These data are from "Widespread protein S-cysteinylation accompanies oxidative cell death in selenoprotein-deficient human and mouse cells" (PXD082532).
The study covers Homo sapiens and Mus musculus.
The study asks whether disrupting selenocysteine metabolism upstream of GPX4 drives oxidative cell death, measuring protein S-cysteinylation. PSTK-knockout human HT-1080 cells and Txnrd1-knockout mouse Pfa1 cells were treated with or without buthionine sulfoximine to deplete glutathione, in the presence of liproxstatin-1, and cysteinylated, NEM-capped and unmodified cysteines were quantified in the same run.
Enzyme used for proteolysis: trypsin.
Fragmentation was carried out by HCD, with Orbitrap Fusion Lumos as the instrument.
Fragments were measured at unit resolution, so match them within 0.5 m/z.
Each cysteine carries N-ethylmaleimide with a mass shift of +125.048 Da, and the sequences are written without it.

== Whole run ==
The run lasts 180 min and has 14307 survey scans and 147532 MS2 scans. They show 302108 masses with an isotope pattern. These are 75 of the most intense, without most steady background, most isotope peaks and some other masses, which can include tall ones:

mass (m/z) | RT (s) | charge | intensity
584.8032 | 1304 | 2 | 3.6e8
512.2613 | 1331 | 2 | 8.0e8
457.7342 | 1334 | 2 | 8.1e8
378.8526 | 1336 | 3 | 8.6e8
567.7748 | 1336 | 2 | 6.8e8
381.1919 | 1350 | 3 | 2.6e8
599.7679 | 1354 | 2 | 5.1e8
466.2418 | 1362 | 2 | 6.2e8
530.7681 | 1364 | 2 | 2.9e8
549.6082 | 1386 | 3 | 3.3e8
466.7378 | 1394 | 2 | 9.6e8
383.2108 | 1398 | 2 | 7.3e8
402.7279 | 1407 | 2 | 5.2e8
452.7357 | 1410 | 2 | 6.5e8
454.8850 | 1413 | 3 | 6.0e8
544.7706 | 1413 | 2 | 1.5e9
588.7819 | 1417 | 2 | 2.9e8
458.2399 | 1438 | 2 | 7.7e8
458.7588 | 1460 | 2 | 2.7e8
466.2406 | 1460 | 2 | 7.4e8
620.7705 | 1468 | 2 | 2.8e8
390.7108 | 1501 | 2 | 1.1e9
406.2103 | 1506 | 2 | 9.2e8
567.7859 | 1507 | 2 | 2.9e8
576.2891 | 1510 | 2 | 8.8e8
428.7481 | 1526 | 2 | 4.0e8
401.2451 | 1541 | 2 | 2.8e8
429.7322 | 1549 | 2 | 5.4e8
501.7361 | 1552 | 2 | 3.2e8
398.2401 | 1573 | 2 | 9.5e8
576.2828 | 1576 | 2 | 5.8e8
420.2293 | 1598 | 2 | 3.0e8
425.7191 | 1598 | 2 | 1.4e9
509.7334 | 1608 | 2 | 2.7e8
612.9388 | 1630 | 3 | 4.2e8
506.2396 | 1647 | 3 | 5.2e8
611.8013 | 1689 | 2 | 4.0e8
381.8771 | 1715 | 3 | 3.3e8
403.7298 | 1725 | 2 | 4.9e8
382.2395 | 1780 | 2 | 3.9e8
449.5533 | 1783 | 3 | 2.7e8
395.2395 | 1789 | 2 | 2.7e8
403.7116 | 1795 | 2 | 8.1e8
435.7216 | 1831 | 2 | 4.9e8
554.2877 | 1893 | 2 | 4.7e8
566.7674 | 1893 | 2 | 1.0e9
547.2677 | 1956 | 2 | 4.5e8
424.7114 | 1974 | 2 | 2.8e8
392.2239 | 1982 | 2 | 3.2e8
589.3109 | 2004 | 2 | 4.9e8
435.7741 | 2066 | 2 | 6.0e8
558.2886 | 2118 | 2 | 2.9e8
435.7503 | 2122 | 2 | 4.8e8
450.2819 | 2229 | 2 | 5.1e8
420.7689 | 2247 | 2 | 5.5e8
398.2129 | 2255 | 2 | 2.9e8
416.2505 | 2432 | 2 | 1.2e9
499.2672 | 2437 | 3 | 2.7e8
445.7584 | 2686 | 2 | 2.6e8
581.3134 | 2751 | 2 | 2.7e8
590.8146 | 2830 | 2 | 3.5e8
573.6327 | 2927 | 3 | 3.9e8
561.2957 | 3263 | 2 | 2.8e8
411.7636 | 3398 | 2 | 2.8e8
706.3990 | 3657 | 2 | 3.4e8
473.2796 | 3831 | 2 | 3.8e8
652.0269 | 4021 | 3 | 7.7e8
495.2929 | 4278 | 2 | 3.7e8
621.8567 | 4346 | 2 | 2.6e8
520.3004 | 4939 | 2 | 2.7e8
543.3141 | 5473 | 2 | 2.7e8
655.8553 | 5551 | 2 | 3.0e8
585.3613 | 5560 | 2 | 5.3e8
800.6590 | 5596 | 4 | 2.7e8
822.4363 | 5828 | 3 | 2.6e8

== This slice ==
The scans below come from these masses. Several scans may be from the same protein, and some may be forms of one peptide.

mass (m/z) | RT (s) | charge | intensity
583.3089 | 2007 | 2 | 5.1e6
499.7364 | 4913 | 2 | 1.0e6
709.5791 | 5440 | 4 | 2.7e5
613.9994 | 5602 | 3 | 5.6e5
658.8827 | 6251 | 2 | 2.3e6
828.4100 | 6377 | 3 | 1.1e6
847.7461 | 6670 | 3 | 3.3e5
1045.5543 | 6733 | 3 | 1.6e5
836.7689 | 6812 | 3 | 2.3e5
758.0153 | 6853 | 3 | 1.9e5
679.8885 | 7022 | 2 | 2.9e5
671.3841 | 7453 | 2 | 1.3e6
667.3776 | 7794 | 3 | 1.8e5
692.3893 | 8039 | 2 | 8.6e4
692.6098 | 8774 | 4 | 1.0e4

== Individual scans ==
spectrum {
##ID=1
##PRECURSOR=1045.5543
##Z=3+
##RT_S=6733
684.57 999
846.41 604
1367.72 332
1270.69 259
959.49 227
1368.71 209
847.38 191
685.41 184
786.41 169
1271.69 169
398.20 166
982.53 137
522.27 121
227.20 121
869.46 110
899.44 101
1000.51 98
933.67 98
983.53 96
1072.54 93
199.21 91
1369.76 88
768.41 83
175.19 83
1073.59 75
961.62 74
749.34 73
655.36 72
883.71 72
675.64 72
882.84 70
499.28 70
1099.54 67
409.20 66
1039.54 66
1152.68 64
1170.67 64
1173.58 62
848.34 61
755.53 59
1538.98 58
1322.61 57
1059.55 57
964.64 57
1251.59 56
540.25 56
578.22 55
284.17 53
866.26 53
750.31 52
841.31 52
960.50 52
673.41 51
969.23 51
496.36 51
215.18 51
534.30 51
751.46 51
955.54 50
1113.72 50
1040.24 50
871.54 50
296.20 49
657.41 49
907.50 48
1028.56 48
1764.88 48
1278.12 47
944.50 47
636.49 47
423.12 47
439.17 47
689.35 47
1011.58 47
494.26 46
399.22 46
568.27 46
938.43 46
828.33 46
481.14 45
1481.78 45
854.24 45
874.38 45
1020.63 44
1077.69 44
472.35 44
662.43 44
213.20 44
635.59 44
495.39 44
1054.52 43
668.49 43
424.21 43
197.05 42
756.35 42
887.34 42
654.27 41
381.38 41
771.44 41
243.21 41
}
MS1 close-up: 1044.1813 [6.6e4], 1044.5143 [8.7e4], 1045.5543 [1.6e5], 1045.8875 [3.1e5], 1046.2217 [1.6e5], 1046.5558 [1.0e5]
Interpreted peaks: 175.19 y1, 199.21 a2, 227.20 b2, 534.30 y4, 657.41 b6, 662.43 y5, 684.57 y12^2, 749.34 y6, 768.41 b7-18, 786.41 b7, 846.41 y7, 847.38 y7 13C, 871.54 a8, 899.44 b8, 933.67 y17^2, 959.49 y8, 960.50 y8 13C, 982.53 b9-18, 983.53 b9-18 13C, 1000.51 b9, 1011.58 y19^2, 1054.52 y9-18, 1072.54 y9, 1073.59 y9 13C, 1113.72 b10, 1152.68 b11-18, 1170.67 b11, 1173.58 y10, 1270.69 y11, 1271.69 y11 13C, 1367.72 y12, 1368.71 y12 13C, 1481.78 y13, 1764.88 y16
Best candidate: LLTDTLELTLGVTPEGNPPTLLPSQETER
Posterior probability: 0.99
Source protein: a variant or close relative of Chaperone Ric-8A (RIC8A, Q9NPQ8, Homo sapiens)

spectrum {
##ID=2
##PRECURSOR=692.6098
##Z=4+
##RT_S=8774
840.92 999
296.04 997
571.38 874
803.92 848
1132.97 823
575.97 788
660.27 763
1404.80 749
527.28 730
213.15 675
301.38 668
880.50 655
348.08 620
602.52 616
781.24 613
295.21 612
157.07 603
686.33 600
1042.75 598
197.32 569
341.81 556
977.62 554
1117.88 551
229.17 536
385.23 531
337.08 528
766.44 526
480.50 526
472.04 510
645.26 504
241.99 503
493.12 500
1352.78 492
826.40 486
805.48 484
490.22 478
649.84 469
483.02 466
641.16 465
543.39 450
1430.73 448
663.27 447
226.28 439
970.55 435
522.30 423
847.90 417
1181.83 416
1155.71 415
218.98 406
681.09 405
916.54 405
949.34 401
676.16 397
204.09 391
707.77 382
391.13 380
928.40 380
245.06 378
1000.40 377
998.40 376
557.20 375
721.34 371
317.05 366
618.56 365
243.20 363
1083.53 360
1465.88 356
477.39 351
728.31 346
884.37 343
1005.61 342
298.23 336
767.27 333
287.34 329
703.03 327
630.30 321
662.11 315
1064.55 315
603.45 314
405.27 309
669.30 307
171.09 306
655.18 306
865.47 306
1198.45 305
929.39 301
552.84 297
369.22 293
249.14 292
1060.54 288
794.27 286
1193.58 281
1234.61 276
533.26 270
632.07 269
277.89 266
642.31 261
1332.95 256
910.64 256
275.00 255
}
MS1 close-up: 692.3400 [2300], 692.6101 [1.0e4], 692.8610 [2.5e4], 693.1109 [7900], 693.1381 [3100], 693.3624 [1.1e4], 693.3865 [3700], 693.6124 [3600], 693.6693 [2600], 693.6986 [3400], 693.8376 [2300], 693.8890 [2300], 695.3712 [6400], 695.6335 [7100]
Interpreted peaks: no ion series assigned
Best candidate: unknown

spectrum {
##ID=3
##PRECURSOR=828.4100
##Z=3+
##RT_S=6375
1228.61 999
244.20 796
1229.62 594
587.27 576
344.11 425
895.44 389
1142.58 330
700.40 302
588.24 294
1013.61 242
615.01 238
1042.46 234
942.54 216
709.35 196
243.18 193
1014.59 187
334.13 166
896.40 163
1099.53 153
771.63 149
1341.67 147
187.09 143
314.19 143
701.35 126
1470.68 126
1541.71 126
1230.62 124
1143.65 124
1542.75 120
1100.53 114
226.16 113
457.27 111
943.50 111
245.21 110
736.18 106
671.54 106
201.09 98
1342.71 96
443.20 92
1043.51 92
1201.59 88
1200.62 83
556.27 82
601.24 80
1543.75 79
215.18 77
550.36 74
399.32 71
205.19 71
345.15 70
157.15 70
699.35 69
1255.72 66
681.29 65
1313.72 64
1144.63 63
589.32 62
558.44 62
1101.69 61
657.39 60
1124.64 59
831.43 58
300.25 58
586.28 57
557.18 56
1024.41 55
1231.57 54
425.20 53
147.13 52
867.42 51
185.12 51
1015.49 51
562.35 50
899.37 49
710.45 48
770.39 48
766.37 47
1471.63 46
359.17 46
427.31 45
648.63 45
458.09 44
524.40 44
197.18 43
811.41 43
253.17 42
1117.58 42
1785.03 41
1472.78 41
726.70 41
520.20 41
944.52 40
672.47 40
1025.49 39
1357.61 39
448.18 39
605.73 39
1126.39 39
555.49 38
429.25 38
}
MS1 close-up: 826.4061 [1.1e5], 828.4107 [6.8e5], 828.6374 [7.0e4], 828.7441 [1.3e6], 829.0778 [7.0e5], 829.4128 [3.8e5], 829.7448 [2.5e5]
Interpreted peaks: 147.13 y1, 226.16 y2-18, 244.20 y2, 253.17 b2-17, 359.17 y3, 399.32 b3, 448.18 b7^2, 550.36 b9^2, 562.35 b4, 587.27 y5, 588.24 y5 13C, 615.01 b10^2, 671.54 b11^2, 700.40 y6, 701.35 y6 13C, 709.35 b5, 710.45 b5 13C, 736.18 b12^2, 766.37 b6, 771.63 b13^2, 811.41 y7-18, 867.42 a7, 895.44 b7, 896.40 b7 13C, 942.54 y8, 943.50 y8 13C, 1013.61 y9, 1014.59 y9 13C, 1024.41 b8-18, 1042.46 b8, 1043.51 b8 13C, 1099.53 b9, 1100.53 b9 13C, 1142.58 y10, 1143.65 y10 13C, 1200.62 a10, 1228.61 b10, 1229.62 b10 13C, 1255.72 y11, 1341.67 b11, 1342.71 b11 13C, 1470.68 b12, 1471.63 b12 13C, 1541.71 b13, 1542.75 b13 13C
Best candidate: IREYFGEFGEIEAIELPMDPK
Posterior probability: 0.99
Source protein: Heterogeneous nuclear ribonucleoprotein A/B (HNRNPAB, Q99729, Homo sapiens)

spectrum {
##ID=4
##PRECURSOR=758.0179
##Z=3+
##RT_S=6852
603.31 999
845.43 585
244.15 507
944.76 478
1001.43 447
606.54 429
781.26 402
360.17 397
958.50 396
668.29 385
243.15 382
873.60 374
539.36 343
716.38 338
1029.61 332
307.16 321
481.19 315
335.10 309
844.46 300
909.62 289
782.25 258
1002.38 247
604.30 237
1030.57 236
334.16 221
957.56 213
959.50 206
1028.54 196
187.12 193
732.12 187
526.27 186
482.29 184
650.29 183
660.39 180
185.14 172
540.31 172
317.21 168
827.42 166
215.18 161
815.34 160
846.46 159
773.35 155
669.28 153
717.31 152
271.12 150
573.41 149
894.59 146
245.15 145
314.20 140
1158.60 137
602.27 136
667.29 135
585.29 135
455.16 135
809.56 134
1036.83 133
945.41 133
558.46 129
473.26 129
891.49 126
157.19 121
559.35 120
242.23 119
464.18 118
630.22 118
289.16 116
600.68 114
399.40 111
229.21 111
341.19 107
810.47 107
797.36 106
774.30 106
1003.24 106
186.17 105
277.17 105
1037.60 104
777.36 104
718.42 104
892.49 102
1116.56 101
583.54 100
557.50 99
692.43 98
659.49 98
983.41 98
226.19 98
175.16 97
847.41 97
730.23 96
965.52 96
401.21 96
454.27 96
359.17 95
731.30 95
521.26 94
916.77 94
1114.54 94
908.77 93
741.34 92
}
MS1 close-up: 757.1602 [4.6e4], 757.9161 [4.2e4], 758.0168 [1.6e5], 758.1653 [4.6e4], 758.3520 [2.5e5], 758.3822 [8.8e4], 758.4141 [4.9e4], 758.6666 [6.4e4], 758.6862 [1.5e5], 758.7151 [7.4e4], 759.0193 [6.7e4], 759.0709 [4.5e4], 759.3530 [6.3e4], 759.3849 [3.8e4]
Interpreted peaks: 226.19 y2-18, 244.15 y2, 307.16 a2, 335.10 b2, 341.19 y3-18, 359.17 y3, 464.18 b3-18, 521.26 b4-18, 539.36 b4, 585.29 y5-18, 603.31 y5, 604.30 y5 13C, 650.29 b5-18, 668.29 b5, 669.28 b5 13C, 716.38 y6, 717.31 y6 13C, 797.36 b6-18, 815.34 b6, 827.42 y7-18, 845.43 y7, 846.46 y7 13C, 957.56 b16^2, 958.50 y8, 959.50 y8 13C, 983.41 b8-18, 1001.43 b8, 1002.38 b8 13C, 1029.61 y9, 1030.57 y9 13C, 1114.54 b9, 1158.60 y10
Best candidate: [Acetyl]-EYFGEFGEIEAIELPM[Oxidation]DPK
Posterior probability: 0.85
Other candidates: something else (0.15)
Source protein: Heterogeneous nuclear ribonucleoprotein A/B (HNRNPAB, Q99729, Homo sapiens)

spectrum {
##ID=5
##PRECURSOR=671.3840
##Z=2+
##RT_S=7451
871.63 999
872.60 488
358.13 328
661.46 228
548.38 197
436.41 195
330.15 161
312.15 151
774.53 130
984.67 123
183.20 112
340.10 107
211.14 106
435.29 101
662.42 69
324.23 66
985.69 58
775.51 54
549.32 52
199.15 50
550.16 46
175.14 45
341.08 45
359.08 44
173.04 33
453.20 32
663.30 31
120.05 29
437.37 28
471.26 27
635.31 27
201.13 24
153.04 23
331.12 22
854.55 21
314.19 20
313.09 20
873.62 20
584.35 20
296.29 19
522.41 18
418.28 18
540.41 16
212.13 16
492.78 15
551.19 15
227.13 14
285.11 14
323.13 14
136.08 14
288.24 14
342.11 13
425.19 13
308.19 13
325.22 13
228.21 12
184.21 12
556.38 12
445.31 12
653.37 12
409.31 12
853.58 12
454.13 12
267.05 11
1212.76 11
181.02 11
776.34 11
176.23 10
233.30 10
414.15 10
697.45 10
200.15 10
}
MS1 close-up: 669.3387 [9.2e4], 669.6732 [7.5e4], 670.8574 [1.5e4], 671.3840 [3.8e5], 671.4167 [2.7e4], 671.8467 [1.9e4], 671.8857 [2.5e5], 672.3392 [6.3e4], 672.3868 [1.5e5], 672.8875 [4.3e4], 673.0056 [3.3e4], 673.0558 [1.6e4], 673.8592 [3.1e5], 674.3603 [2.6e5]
Interpreted peaks: 120.05 immonium F, 175.14 y1, 330.15 a2, 340.10 b2-18, 358.13 b2, 359.08 b2 13C, 435.29 y3, 436.41 y7^2, 453.20 b3-18, 454.13 b3-18 13C, 471.26 b3, 548.38 y4, 549.32 y4 13C, 661.46 y5, 774.53 y6, 775.51 y6 13C, 854.55 y7-17, 871.63 y7, 872.60 y7 13C, 984.67 y8, 985.69 y8 13C
Best candidate: ECLPLIIFLR
Posterior probability: 0.99
Source protein: Small ribosomal subunit protein eS4, X isoform (RPS4X, P62701, Homo sapiens)

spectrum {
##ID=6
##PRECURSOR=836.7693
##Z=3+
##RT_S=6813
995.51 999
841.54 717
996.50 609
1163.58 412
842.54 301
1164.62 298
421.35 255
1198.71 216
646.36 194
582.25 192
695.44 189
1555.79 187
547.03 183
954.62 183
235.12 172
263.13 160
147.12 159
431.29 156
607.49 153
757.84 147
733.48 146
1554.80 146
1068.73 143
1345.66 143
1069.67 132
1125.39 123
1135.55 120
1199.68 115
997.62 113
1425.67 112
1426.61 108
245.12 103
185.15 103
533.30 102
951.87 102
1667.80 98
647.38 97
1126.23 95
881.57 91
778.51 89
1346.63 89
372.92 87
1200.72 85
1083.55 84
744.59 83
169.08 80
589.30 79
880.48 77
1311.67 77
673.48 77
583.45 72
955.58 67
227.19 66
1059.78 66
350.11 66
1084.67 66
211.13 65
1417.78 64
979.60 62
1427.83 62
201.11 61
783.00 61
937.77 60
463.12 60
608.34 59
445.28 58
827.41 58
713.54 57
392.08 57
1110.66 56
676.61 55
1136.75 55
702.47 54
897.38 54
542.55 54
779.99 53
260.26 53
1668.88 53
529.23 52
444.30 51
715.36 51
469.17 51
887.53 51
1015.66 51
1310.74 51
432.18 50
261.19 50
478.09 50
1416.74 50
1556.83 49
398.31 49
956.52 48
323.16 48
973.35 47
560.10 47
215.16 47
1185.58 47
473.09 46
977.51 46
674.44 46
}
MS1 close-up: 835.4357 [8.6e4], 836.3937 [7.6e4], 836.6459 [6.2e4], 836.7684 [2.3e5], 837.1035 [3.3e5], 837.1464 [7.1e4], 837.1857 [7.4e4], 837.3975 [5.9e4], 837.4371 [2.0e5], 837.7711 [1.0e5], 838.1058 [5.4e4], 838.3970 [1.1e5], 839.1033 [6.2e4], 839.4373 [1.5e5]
Interpreted peaks: no ion series assigned
Best candidate: not identified

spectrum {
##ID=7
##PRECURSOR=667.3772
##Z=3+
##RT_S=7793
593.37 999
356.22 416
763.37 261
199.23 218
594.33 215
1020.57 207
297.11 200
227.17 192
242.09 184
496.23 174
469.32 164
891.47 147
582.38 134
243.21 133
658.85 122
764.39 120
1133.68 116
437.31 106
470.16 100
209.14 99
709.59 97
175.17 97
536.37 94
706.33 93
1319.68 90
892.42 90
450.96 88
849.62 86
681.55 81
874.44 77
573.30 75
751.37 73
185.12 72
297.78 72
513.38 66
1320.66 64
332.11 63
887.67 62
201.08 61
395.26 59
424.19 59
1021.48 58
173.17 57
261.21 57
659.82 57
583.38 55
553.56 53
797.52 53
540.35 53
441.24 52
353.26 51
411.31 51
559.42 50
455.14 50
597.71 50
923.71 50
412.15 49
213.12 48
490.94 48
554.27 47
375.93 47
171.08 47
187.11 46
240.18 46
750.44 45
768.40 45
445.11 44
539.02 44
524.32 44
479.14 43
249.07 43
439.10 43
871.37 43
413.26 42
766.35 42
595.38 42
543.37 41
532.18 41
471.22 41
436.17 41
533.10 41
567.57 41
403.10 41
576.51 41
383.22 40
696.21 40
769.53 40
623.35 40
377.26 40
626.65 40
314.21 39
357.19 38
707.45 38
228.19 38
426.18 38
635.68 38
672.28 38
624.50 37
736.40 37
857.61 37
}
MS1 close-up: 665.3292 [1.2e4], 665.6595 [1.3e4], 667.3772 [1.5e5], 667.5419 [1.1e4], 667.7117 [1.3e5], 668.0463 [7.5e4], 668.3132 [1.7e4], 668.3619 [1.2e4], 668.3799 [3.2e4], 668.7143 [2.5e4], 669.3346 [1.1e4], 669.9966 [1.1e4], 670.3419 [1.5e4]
Interpreted peaks: 175.17 y1, 199.23 a2, 209.14 b2-18, 227.17 b2, 297.11 y5^2, 356.22 b3, 357.19 b3 13C, 469.32 b4, 496.23 y4, 582.38 b5, 583.38 b5 13C, 593.37 y5, 594.33 y5 13C, 681.55 b6, 706.33 y6, 707.45 y6 13C, 750.44 b7-18, 763.37 y7, 764.39 y7 13C, 768.40 b7, 849.62 b8-18, 874.44 y8-17, 887.67 y16^2, 891.47 y8, 892.42 y8 13C, 1020.57 y9, 1021.48 y9 13C, 1133.68 y10, 1319.68 y12, 1320.66 y12 13C
Best candidate: [Acetyl]-LAELLVSVLEQGLPPSHR
Posterior probability: 0.90
Source protein: Chaperone Ric-8A (RIC8A, Q9NPQ8, Homo sapiens)

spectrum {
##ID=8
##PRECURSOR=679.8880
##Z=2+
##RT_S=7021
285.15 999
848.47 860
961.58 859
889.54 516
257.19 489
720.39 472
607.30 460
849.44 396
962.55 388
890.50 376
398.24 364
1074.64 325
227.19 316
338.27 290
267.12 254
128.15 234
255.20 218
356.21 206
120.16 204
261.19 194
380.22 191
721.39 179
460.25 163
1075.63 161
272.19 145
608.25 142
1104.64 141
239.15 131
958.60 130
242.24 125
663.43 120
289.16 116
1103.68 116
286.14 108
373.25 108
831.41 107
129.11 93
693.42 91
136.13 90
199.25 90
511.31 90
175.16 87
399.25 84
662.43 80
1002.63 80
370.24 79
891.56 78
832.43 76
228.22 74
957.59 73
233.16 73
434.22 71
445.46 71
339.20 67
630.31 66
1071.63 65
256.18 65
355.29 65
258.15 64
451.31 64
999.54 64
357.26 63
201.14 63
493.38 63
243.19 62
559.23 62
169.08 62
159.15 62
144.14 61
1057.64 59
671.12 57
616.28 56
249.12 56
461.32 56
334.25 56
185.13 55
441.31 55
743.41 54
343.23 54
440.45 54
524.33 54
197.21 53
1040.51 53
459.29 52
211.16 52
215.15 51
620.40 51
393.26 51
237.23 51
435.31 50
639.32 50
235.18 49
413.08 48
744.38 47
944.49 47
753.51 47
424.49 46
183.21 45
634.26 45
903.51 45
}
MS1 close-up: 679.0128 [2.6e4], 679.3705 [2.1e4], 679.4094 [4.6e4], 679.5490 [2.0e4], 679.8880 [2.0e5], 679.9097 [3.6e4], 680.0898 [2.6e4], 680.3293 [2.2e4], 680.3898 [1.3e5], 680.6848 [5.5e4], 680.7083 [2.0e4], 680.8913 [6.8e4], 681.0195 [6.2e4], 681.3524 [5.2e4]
Interpreted peaks: 120.16 immonium F, 144.14 a1, 175.16 y1, 255.20 y2-17, 257.19 a2, 267.12 b2-18, 272.19 y2, 285.15 b2, 355.29 y3-18, 356.21 y3-17, 357.26 y3-17 13C, 370.24 a3, 373.25 y3, 380.22 b3-18, 398.24 b3, 399.25 b3 13C, 460.25 y4, 461.32 y4 13C, 493.38 b4-18, 511.31 b4, 607.30 y5, 608.25 y5 13C, 639.32 b5, 720.39 y6, 721.39 y6 13C, 831.41 y7-17, 848.47 y7, 849.44 y7 13C, 944.49 y8-17, 958.60 a8, 961.58 y8, 962.55 y8 13C, 1057.64 y9-17, 1074.64 y9, 1075.63 y9 13C
Best candidate: [Acetyl]-ELLIQIFSTPR
Posterior probability: 0.75
Other candidates: something else (0.25)
Source protein: Ribosome biogenesis protein BRX1 homolog (BRIX1, Q8TDN6, Homo sapiens), if the peptide is right

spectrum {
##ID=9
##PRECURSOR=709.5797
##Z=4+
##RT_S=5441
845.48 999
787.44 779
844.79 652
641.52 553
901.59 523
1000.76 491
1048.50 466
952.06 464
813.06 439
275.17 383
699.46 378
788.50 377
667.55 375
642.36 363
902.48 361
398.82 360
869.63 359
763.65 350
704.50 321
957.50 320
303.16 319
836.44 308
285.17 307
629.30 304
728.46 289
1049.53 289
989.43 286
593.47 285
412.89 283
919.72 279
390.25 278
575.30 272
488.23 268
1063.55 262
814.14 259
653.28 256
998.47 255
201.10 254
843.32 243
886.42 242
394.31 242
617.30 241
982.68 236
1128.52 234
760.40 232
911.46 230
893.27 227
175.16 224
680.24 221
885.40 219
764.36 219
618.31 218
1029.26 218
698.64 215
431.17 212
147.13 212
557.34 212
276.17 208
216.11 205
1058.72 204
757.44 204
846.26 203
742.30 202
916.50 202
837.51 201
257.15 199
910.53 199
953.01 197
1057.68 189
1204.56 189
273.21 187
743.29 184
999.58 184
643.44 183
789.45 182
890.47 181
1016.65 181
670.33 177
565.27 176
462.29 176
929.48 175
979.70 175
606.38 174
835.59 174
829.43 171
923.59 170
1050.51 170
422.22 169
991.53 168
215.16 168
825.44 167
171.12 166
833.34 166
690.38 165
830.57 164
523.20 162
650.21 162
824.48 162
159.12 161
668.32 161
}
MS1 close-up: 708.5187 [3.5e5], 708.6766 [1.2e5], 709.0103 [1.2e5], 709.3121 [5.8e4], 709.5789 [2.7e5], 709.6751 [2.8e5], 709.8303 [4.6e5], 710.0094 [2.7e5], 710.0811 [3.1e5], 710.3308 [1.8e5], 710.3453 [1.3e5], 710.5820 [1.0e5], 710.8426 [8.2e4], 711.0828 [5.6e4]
Interpreted peaks: 175.16 y1, 275.17 a2, 285.17 b2-18, 303.16 b2, 431.17 b3, 488.23 b4, 557.34 b5-18, 575.30 b5, 593.47 y9^2, 653.28 y5-17, 667.55 y16^3, 670.33 y5, 757.44 y6, 763.65 y12^2, 836.44 b8, 837.51 b8 13C, 844.79 y13^2, 885.40 y7, 901.59 y14^2, 916.50 b9-17, 952.06 y15^2, 1000.76 y16^2, 1029.26 y17^2, 1048.50 y8, 1049.53 y8 13C, 1057.68 y18^2
Best candidate: [Acetyl]-IFQGSFGGPTLYENPHYQSPNM[Oxidation]HR
Posterior probability: 0.60
Other candidates: something else (0.40)
Source protein: Ribosome biogenesis protein BRX1 homolog (BRIX1, Q8TDN6, Homo sapiens), if the peptide is right

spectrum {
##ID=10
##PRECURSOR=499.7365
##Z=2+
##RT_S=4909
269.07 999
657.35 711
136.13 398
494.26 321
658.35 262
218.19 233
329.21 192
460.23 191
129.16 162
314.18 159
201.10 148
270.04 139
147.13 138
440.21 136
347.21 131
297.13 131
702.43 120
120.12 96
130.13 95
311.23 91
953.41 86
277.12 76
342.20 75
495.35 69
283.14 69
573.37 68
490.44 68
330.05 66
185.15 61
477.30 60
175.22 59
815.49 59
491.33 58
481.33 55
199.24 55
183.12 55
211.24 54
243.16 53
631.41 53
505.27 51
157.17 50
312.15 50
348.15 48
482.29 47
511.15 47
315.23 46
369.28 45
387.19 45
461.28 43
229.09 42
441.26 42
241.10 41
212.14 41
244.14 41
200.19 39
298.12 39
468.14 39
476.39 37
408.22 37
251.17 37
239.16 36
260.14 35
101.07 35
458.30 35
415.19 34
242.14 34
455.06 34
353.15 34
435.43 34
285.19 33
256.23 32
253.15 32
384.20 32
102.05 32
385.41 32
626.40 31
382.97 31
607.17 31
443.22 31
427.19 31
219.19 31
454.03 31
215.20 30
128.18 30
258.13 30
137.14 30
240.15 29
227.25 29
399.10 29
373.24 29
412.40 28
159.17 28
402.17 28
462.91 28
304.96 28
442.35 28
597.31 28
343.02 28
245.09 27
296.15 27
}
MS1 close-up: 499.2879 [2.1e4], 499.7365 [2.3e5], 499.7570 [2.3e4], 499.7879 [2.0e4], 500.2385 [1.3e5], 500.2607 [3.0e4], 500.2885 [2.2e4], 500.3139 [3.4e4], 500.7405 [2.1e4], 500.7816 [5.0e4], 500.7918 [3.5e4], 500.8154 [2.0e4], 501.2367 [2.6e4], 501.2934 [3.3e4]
Interpreted peaks: 120.12 immonium F, 129.16 y1-18, 136.13 immonium Y, 147.13 y1, 201.10 a1 or y2-17, 218.19 y2, 314.18 a2, 329.21 y3-18 or y5^2, 342.20 b2, 347.21 y3, 494.26 y4, 495.35 y4 13C, 505.27 b3, 657.35 y5, 658.35 y5 13C
Best candidate: CIYFEAK
Posterior probability: 0.99
Source protein: Ribosome biogenesis protein BRX1 homolog (BRIX1, Q8TDN6, Homo sapiens)

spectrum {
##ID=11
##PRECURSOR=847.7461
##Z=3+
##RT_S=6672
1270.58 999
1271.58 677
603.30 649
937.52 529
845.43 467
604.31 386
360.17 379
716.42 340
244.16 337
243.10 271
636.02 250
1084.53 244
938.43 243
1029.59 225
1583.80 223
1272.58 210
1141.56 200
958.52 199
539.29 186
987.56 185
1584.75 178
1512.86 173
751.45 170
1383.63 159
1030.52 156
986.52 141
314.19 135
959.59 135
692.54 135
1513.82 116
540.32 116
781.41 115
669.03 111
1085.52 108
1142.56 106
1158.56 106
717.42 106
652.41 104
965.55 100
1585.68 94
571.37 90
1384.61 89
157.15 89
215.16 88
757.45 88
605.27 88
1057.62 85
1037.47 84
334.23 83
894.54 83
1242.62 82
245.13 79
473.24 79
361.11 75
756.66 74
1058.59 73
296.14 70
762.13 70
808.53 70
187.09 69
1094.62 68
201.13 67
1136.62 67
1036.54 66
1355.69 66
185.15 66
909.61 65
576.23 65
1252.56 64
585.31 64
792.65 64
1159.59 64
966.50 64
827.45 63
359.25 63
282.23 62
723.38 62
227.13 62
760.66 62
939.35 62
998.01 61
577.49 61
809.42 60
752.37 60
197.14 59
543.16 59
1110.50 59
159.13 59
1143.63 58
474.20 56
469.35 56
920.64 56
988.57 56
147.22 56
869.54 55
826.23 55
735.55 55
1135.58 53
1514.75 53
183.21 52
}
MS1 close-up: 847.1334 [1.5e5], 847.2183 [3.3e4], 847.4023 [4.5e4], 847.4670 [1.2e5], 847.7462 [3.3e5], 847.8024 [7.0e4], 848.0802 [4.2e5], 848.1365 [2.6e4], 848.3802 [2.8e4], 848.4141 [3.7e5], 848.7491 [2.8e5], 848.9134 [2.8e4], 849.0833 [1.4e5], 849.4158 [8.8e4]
Relative to scan 4, the neutral mass is about 269.18 Da heavier. The peaks in common include that scan's y2, y3, y5, y6, y7, y8, y9 and y10. Moved by the same mass: that scan's b4 to 808.53 (b6 here), b5 to 937.52 (b7 here), b6 to 1084.53 (b8 here), b8 to 1270.58 (b10 here), b9 to 1383.63 (b11 here).
Interpreted peaks: 147.22 y1, 227.13 y2-17, 244.16 y2, 359.25 y3, 469.35 b7^2, 571.37 b9^2 or y10-17^2, 585.31 y5-18, 603.30 y5, 636.02 b10^2, 692.54 b11^2, 716.42 y6, 717.42 y6 13C, 723.38 a5, 751.45 b5, 752.37 b5 13C, 792.65 b13^2, 808.53 b6, 827.45 y7-18, 845.43 y7, 937.52 b7, 938.43 b7 13C, 958.52 y8, 959.59 y8 13C, 1029.59 y9, 1030.52 y9 13C, 1084.53 b8, 1085.52 b8 13C, 1141.56 b9, 1142.56 b9 13C, 1158.56 y10, 1159.59 y10 13C, 1252.56 b10-18, 1270.58 b10, 1383.63 b11, 1384.61 b11 13C, 1512.86 b12, 1513.82 b12 13C, 1583.80 b13, 1584.75 b13 13C
Best candidate: [Acetyl]-IREYFGEFGEIEAIELPM[Oxidation]DPK
Posterior probability: 0.55
Other candidates: something else (0.45)
Source protein: Heterogeneous nuclear ribonucleoprotein A/B (HNRNPAB, Q99729, Homo sapiens), if the peptide is right

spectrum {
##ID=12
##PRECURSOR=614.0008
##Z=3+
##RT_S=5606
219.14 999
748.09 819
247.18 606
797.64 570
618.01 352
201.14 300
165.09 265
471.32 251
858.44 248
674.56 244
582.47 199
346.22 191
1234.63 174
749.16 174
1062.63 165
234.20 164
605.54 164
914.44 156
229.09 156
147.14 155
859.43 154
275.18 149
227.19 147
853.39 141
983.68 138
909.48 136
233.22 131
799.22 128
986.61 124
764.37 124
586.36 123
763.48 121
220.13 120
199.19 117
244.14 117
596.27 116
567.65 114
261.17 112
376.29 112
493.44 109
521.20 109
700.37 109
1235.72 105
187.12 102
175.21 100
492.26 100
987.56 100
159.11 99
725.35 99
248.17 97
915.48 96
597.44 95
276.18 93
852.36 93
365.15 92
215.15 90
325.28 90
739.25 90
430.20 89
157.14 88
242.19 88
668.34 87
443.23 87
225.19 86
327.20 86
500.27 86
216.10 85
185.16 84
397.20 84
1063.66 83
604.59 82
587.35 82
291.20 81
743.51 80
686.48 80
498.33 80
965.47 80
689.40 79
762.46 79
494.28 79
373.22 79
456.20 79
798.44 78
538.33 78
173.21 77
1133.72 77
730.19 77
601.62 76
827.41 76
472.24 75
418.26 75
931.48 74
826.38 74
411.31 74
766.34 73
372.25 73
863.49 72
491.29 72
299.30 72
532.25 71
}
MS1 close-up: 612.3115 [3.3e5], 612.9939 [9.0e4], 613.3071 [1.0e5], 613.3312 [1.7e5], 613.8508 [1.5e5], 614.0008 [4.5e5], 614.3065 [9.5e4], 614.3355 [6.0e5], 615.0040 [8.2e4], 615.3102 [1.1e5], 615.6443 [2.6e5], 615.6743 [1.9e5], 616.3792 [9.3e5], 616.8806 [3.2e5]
Interpreted peaks: 147.14 y1, 219.14 a2, 229.09 b2-18, 247.18 b2, 275.18 y2, 346.22 b3, 430.20 y7^2, 471.32 y4, 472.24 y4 13C, 492.26 b8^2, 567.65 y9^2, 618.01 y10^2, 674.56 y11^2, 689.40 b6-18, 748.09 y12^2, 797.64 y13^2, 858.44 y7, 859.43 y7 13C, 965.47 b8-17, 986.61 y8, 987.56 y8 13C, 1133.72 y9, 1234.63 y10, 1235.72 y10 13C
Best candidate: [Acetyl]-GFVFITFKEEEPVKK
Posterior probability: 0.80
Other candidates: something else (0.20)
Source protein: Heterogeneous nuclear ribonucleoprotein A/B (HNRNPAB, Q99729, Homo sapiens), if the peptide is right

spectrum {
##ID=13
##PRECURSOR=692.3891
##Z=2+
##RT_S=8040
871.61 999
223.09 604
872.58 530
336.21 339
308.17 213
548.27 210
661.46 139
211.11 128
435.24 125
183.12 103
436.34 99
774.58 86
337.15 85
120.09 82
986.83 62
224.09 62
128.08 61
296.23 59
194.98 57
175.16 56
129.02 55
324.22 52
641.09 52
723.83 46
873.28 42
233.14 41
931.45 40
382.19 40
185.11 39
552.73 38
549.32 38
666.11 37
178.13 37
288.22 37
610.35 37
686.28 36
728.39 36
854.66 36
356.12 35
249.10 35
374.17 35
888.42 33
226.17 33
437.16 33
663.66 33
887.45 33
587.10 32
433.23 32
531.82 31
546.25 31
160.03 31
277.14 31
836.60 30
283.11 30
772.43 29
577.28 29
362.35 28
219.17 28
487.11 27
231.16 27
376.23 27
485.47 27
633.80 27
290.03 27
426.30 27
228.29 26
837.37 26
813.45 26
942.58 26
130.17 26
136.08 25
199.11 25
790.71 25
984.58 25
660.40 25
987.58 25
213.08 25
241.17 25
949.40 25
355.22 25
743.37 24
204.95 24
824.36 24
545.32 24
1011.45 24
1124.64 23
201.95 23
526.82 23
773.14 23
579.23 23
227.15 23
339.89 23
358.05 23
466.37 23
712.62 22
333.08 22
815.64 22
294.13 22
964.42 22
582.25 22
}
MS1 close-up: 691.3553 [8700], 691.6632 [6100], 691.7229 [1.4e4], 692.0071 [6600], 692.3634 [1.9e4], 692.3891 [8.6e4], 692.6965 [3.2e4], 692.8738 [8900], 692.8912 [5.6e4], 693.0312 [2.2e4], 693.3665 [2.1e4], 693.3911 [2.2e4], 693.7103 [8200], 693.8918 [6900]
Compared with scan 5, the neutral mass is about 42.01 Da heavier. Shared peaks include that scan's y1, y3, y4, y5, y6 and y7.
Interpreted peaks: 120.09 immonium F, 175.16 y1, 288.22 y2, 382.19 b2-18, 435.24 y3, 548.27 y4, 549.32 y4 13C, 582.25 a4, 610.35 b4, 661.46 y5, 774.58 y6, 871.61 y7, 872.58 y7 13C
Best candidate: [Acetyl]-ECLPLIIFLR
Posterior probability: 0.85
Other candidates: something else (0.15)
Source protein: Small ribosomal subunit protein eS4, X isoform (RPS4X, P62701, Homo sapiens)

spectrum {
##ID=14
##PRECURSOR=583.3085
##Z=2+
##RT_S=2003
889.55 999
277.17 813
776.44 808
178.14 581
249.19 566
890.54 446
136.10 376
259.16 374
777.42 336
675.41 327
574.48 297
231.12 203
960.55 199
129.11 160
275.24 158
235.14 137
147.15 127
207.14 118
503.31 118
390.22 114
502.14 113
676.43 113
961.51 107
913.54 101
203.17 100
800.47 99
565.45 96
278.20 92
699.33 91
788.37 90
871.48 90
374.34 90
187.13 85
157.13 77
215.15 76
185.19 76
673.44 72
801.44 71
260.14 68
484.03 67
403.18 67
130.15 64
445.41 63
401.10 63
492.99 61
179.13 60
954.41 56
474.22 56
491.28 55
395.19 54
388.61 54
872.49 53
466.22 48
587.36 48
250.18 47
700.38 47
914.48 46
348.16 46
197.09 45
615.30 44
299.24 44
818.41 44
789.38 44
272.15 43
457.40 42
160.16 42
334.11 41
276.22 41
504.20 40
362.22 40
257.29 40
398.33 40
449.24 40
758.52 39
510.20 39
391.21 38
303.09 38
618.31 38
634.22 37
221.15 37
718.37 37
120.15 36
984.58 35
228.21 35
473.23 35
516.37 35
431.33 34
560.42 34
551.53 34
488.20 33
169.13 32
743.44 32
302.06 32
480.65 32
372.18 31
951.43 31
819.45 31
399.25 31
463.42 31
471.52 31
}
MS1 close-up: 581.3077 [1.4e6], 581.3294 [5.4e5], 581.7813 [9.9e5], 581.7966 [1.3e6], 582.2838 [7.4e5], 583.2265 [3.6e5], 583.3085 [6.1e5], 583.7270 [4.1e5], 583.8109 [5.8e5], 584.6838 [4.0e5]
Interpreted peaks: 129.11 y1-18, 136.10 immonium Y, 147.15 y1, 178.14 a1, 249.19 a2, 259.16 b2-18, 275.24 y2, 277.17 b2, 362.22 a3, 372.18 b3-18, 374.34 y3, 390.22 b3, 391.21 b3 13C, 473.23 b4-18, 491.28 b4, 503.31 y4, 504.20 y4 13C, 574.48 p-18^2, 618.31 y5, 675.41 y6, 676.43 y6 13C, 758.52 y7-18, 776.44 y7, 777.42 y7 13C, 871.48 y8-18, 889.55 y8, 890.54 y8 13C, 960.55 y9, 961.51 y9 13C
Best candidate: [Acetyl]-YALTGDEVKK
Posterior probability: 0.55
Other candidates: something else (0.45)
Source protein: Small ribosomal subunit protein eS4, X isoform (RPS4X, P62701, Homo sapiens) (or a close relative), if the peptide is right

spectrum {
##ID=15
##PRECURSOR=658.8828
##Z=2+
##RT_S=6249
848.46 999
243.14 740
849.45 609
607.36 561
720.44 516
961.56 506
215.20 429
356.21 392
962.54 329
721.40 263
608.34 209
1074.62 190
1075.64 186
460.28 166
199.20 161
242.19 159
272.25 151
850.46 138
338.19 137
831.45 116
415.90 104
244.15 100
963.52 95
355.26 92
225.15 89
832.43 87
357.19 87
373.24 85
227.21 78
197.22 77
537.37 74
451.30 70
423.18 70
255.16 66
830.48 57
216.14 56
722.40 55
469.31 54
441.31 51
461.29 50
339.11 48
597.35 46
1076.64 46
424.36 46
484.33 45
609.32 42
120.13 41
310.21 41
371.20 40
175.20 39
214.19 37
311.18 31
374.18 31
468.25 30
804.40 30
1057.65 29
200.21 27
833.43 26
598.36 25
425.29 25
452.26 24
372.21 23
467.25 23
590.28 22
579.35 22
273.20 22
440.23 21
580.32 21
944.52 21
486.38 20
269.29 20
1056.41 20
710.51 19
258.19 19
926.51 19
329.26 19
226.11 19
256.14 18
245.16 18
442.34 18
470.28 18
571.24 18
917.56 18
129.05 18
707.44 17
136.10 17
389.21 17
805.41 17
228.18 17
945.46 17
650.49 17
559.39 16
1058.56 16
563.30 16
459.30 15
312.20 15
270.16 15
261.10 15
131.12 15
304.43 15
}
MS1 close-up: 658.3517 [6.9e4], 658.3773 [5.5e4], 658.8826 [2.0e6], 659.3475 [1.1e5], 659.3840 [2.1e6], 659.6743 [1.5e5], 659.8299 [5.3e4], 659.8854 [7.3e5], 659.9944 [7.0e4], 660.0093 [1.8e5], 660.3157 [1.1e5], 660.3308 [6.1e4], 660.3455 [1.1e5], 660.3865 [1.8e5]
Interpreted peaks: 120.13 immonium F, 175.20 y1, 215.20 a2, 225.15 b2-18, 243.14 b2, 255.16 y2-17, 272.25 y2, 338.19 b3-18, 355.26 y3-18, 356.21 b3, 357.19 b3 13C, 373.24 y3, 374.18 y3 13C, 415.90 y7-18^2, 441.31 a4, 451.30 b4-18, 460.28 y4, 461.29 y4 13C, 469.31 b4, 470.28 b4 13C, 579.35 b5-18, 590.28 y5-17, 597.35 b5, 607.36 y5, 608.34 y5 13C, 720.44 y6, 721.40 y6 13C, 830.48 y7-18, 831.45 y7-17, 848.46 y7, 849.45 y7 13C, 961.56 y8, 962.54 y8 13C, 1057.65 y9-17, 1058.56 y9-17 13C, 1074.62 y9
Best candidate: ELLIQIFSTPR
Posterior probability: 0.99
Source protein: Ribosome biogenesis protein BRX1 homolog (BRIX1, Q8TDN6, Homo sapiens)

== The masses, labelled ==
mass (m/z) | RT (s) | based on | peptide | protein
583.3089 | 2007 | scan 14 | [Acetyl]-YALTGDEVKK (uncertain) | RPS4X (or a close relative), if the peptide is right
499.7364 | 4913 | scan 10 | CIYFEAK | BRIX1
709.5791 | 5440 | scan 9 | [Acetyl]-IFQGSFGGPTLYENPHYQSPNM[Oxidation]HR (uncertain) | BRIX1, if the peptide is right
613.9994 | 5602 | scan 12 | [Acetyl]-GFVFITFKEEEPVKK (uncertain) | HNRNPAB, if the peptide is right
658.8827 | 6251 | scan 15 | ELLIQIFSTPR | BRIX1
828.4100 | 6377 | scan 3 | IREYFGEFGEIEAIELPMDPK | HNRNPAB
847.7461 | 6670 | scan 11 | [Acetyl]-IREYFGEFGEIEAIELPM[Oxidation]DPK (uncertain) | HNRNPAB, if the peptide is right
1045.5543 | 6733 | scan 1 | LLTDTLELTLGVTPEGNPPTLLPSQETER | a variant or close relative of RIC8A
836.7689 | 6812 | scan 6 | not assigned | -
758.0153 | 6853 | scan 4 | [Acetyl]-EYFGEFGEIEAIELPM[Oxidation]DPK | HNRNPAB
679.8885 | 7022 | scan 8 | [Acetyl]-ELLIQIFSTPR (uncertain) | BRIX1, if the peptide is right
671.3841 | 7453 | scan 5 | ECLPLIIFLR | RPS4X
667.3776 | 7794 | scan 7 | [Acetyl]-LAELLVSVLEQGLPPSHR | RIC8A
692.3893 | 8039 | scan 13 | [Acetyl]-ECLPLIIFLR | RPS4X
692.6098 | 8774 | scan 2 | not assigned | -

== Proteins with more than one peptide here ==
- Scans 1 and 7: 2 peptides of Chaperone Ric-8A (RIC8A, Q9NPQ8, Homo sapiens) or of its close relatives.
- Scans 3 and 4: 2 peptides of Heterogeneous nuclear ribonucleoprotein A/B (HNRNPAB, Q99729, Homo sapiens). These scans cover residues 170-190 of its 332 residues. Scans 11 and 12 may belong here too.
- Scans 10 and 15: 2 peptides of Ribosome biogenesis protein BRX1 homolog (BRIX1, Q8TDN6, Homo sapiens). These scans cover residues 115-121 and 183-193 of its 353 residues. Scans 8 and 9 may belong here too.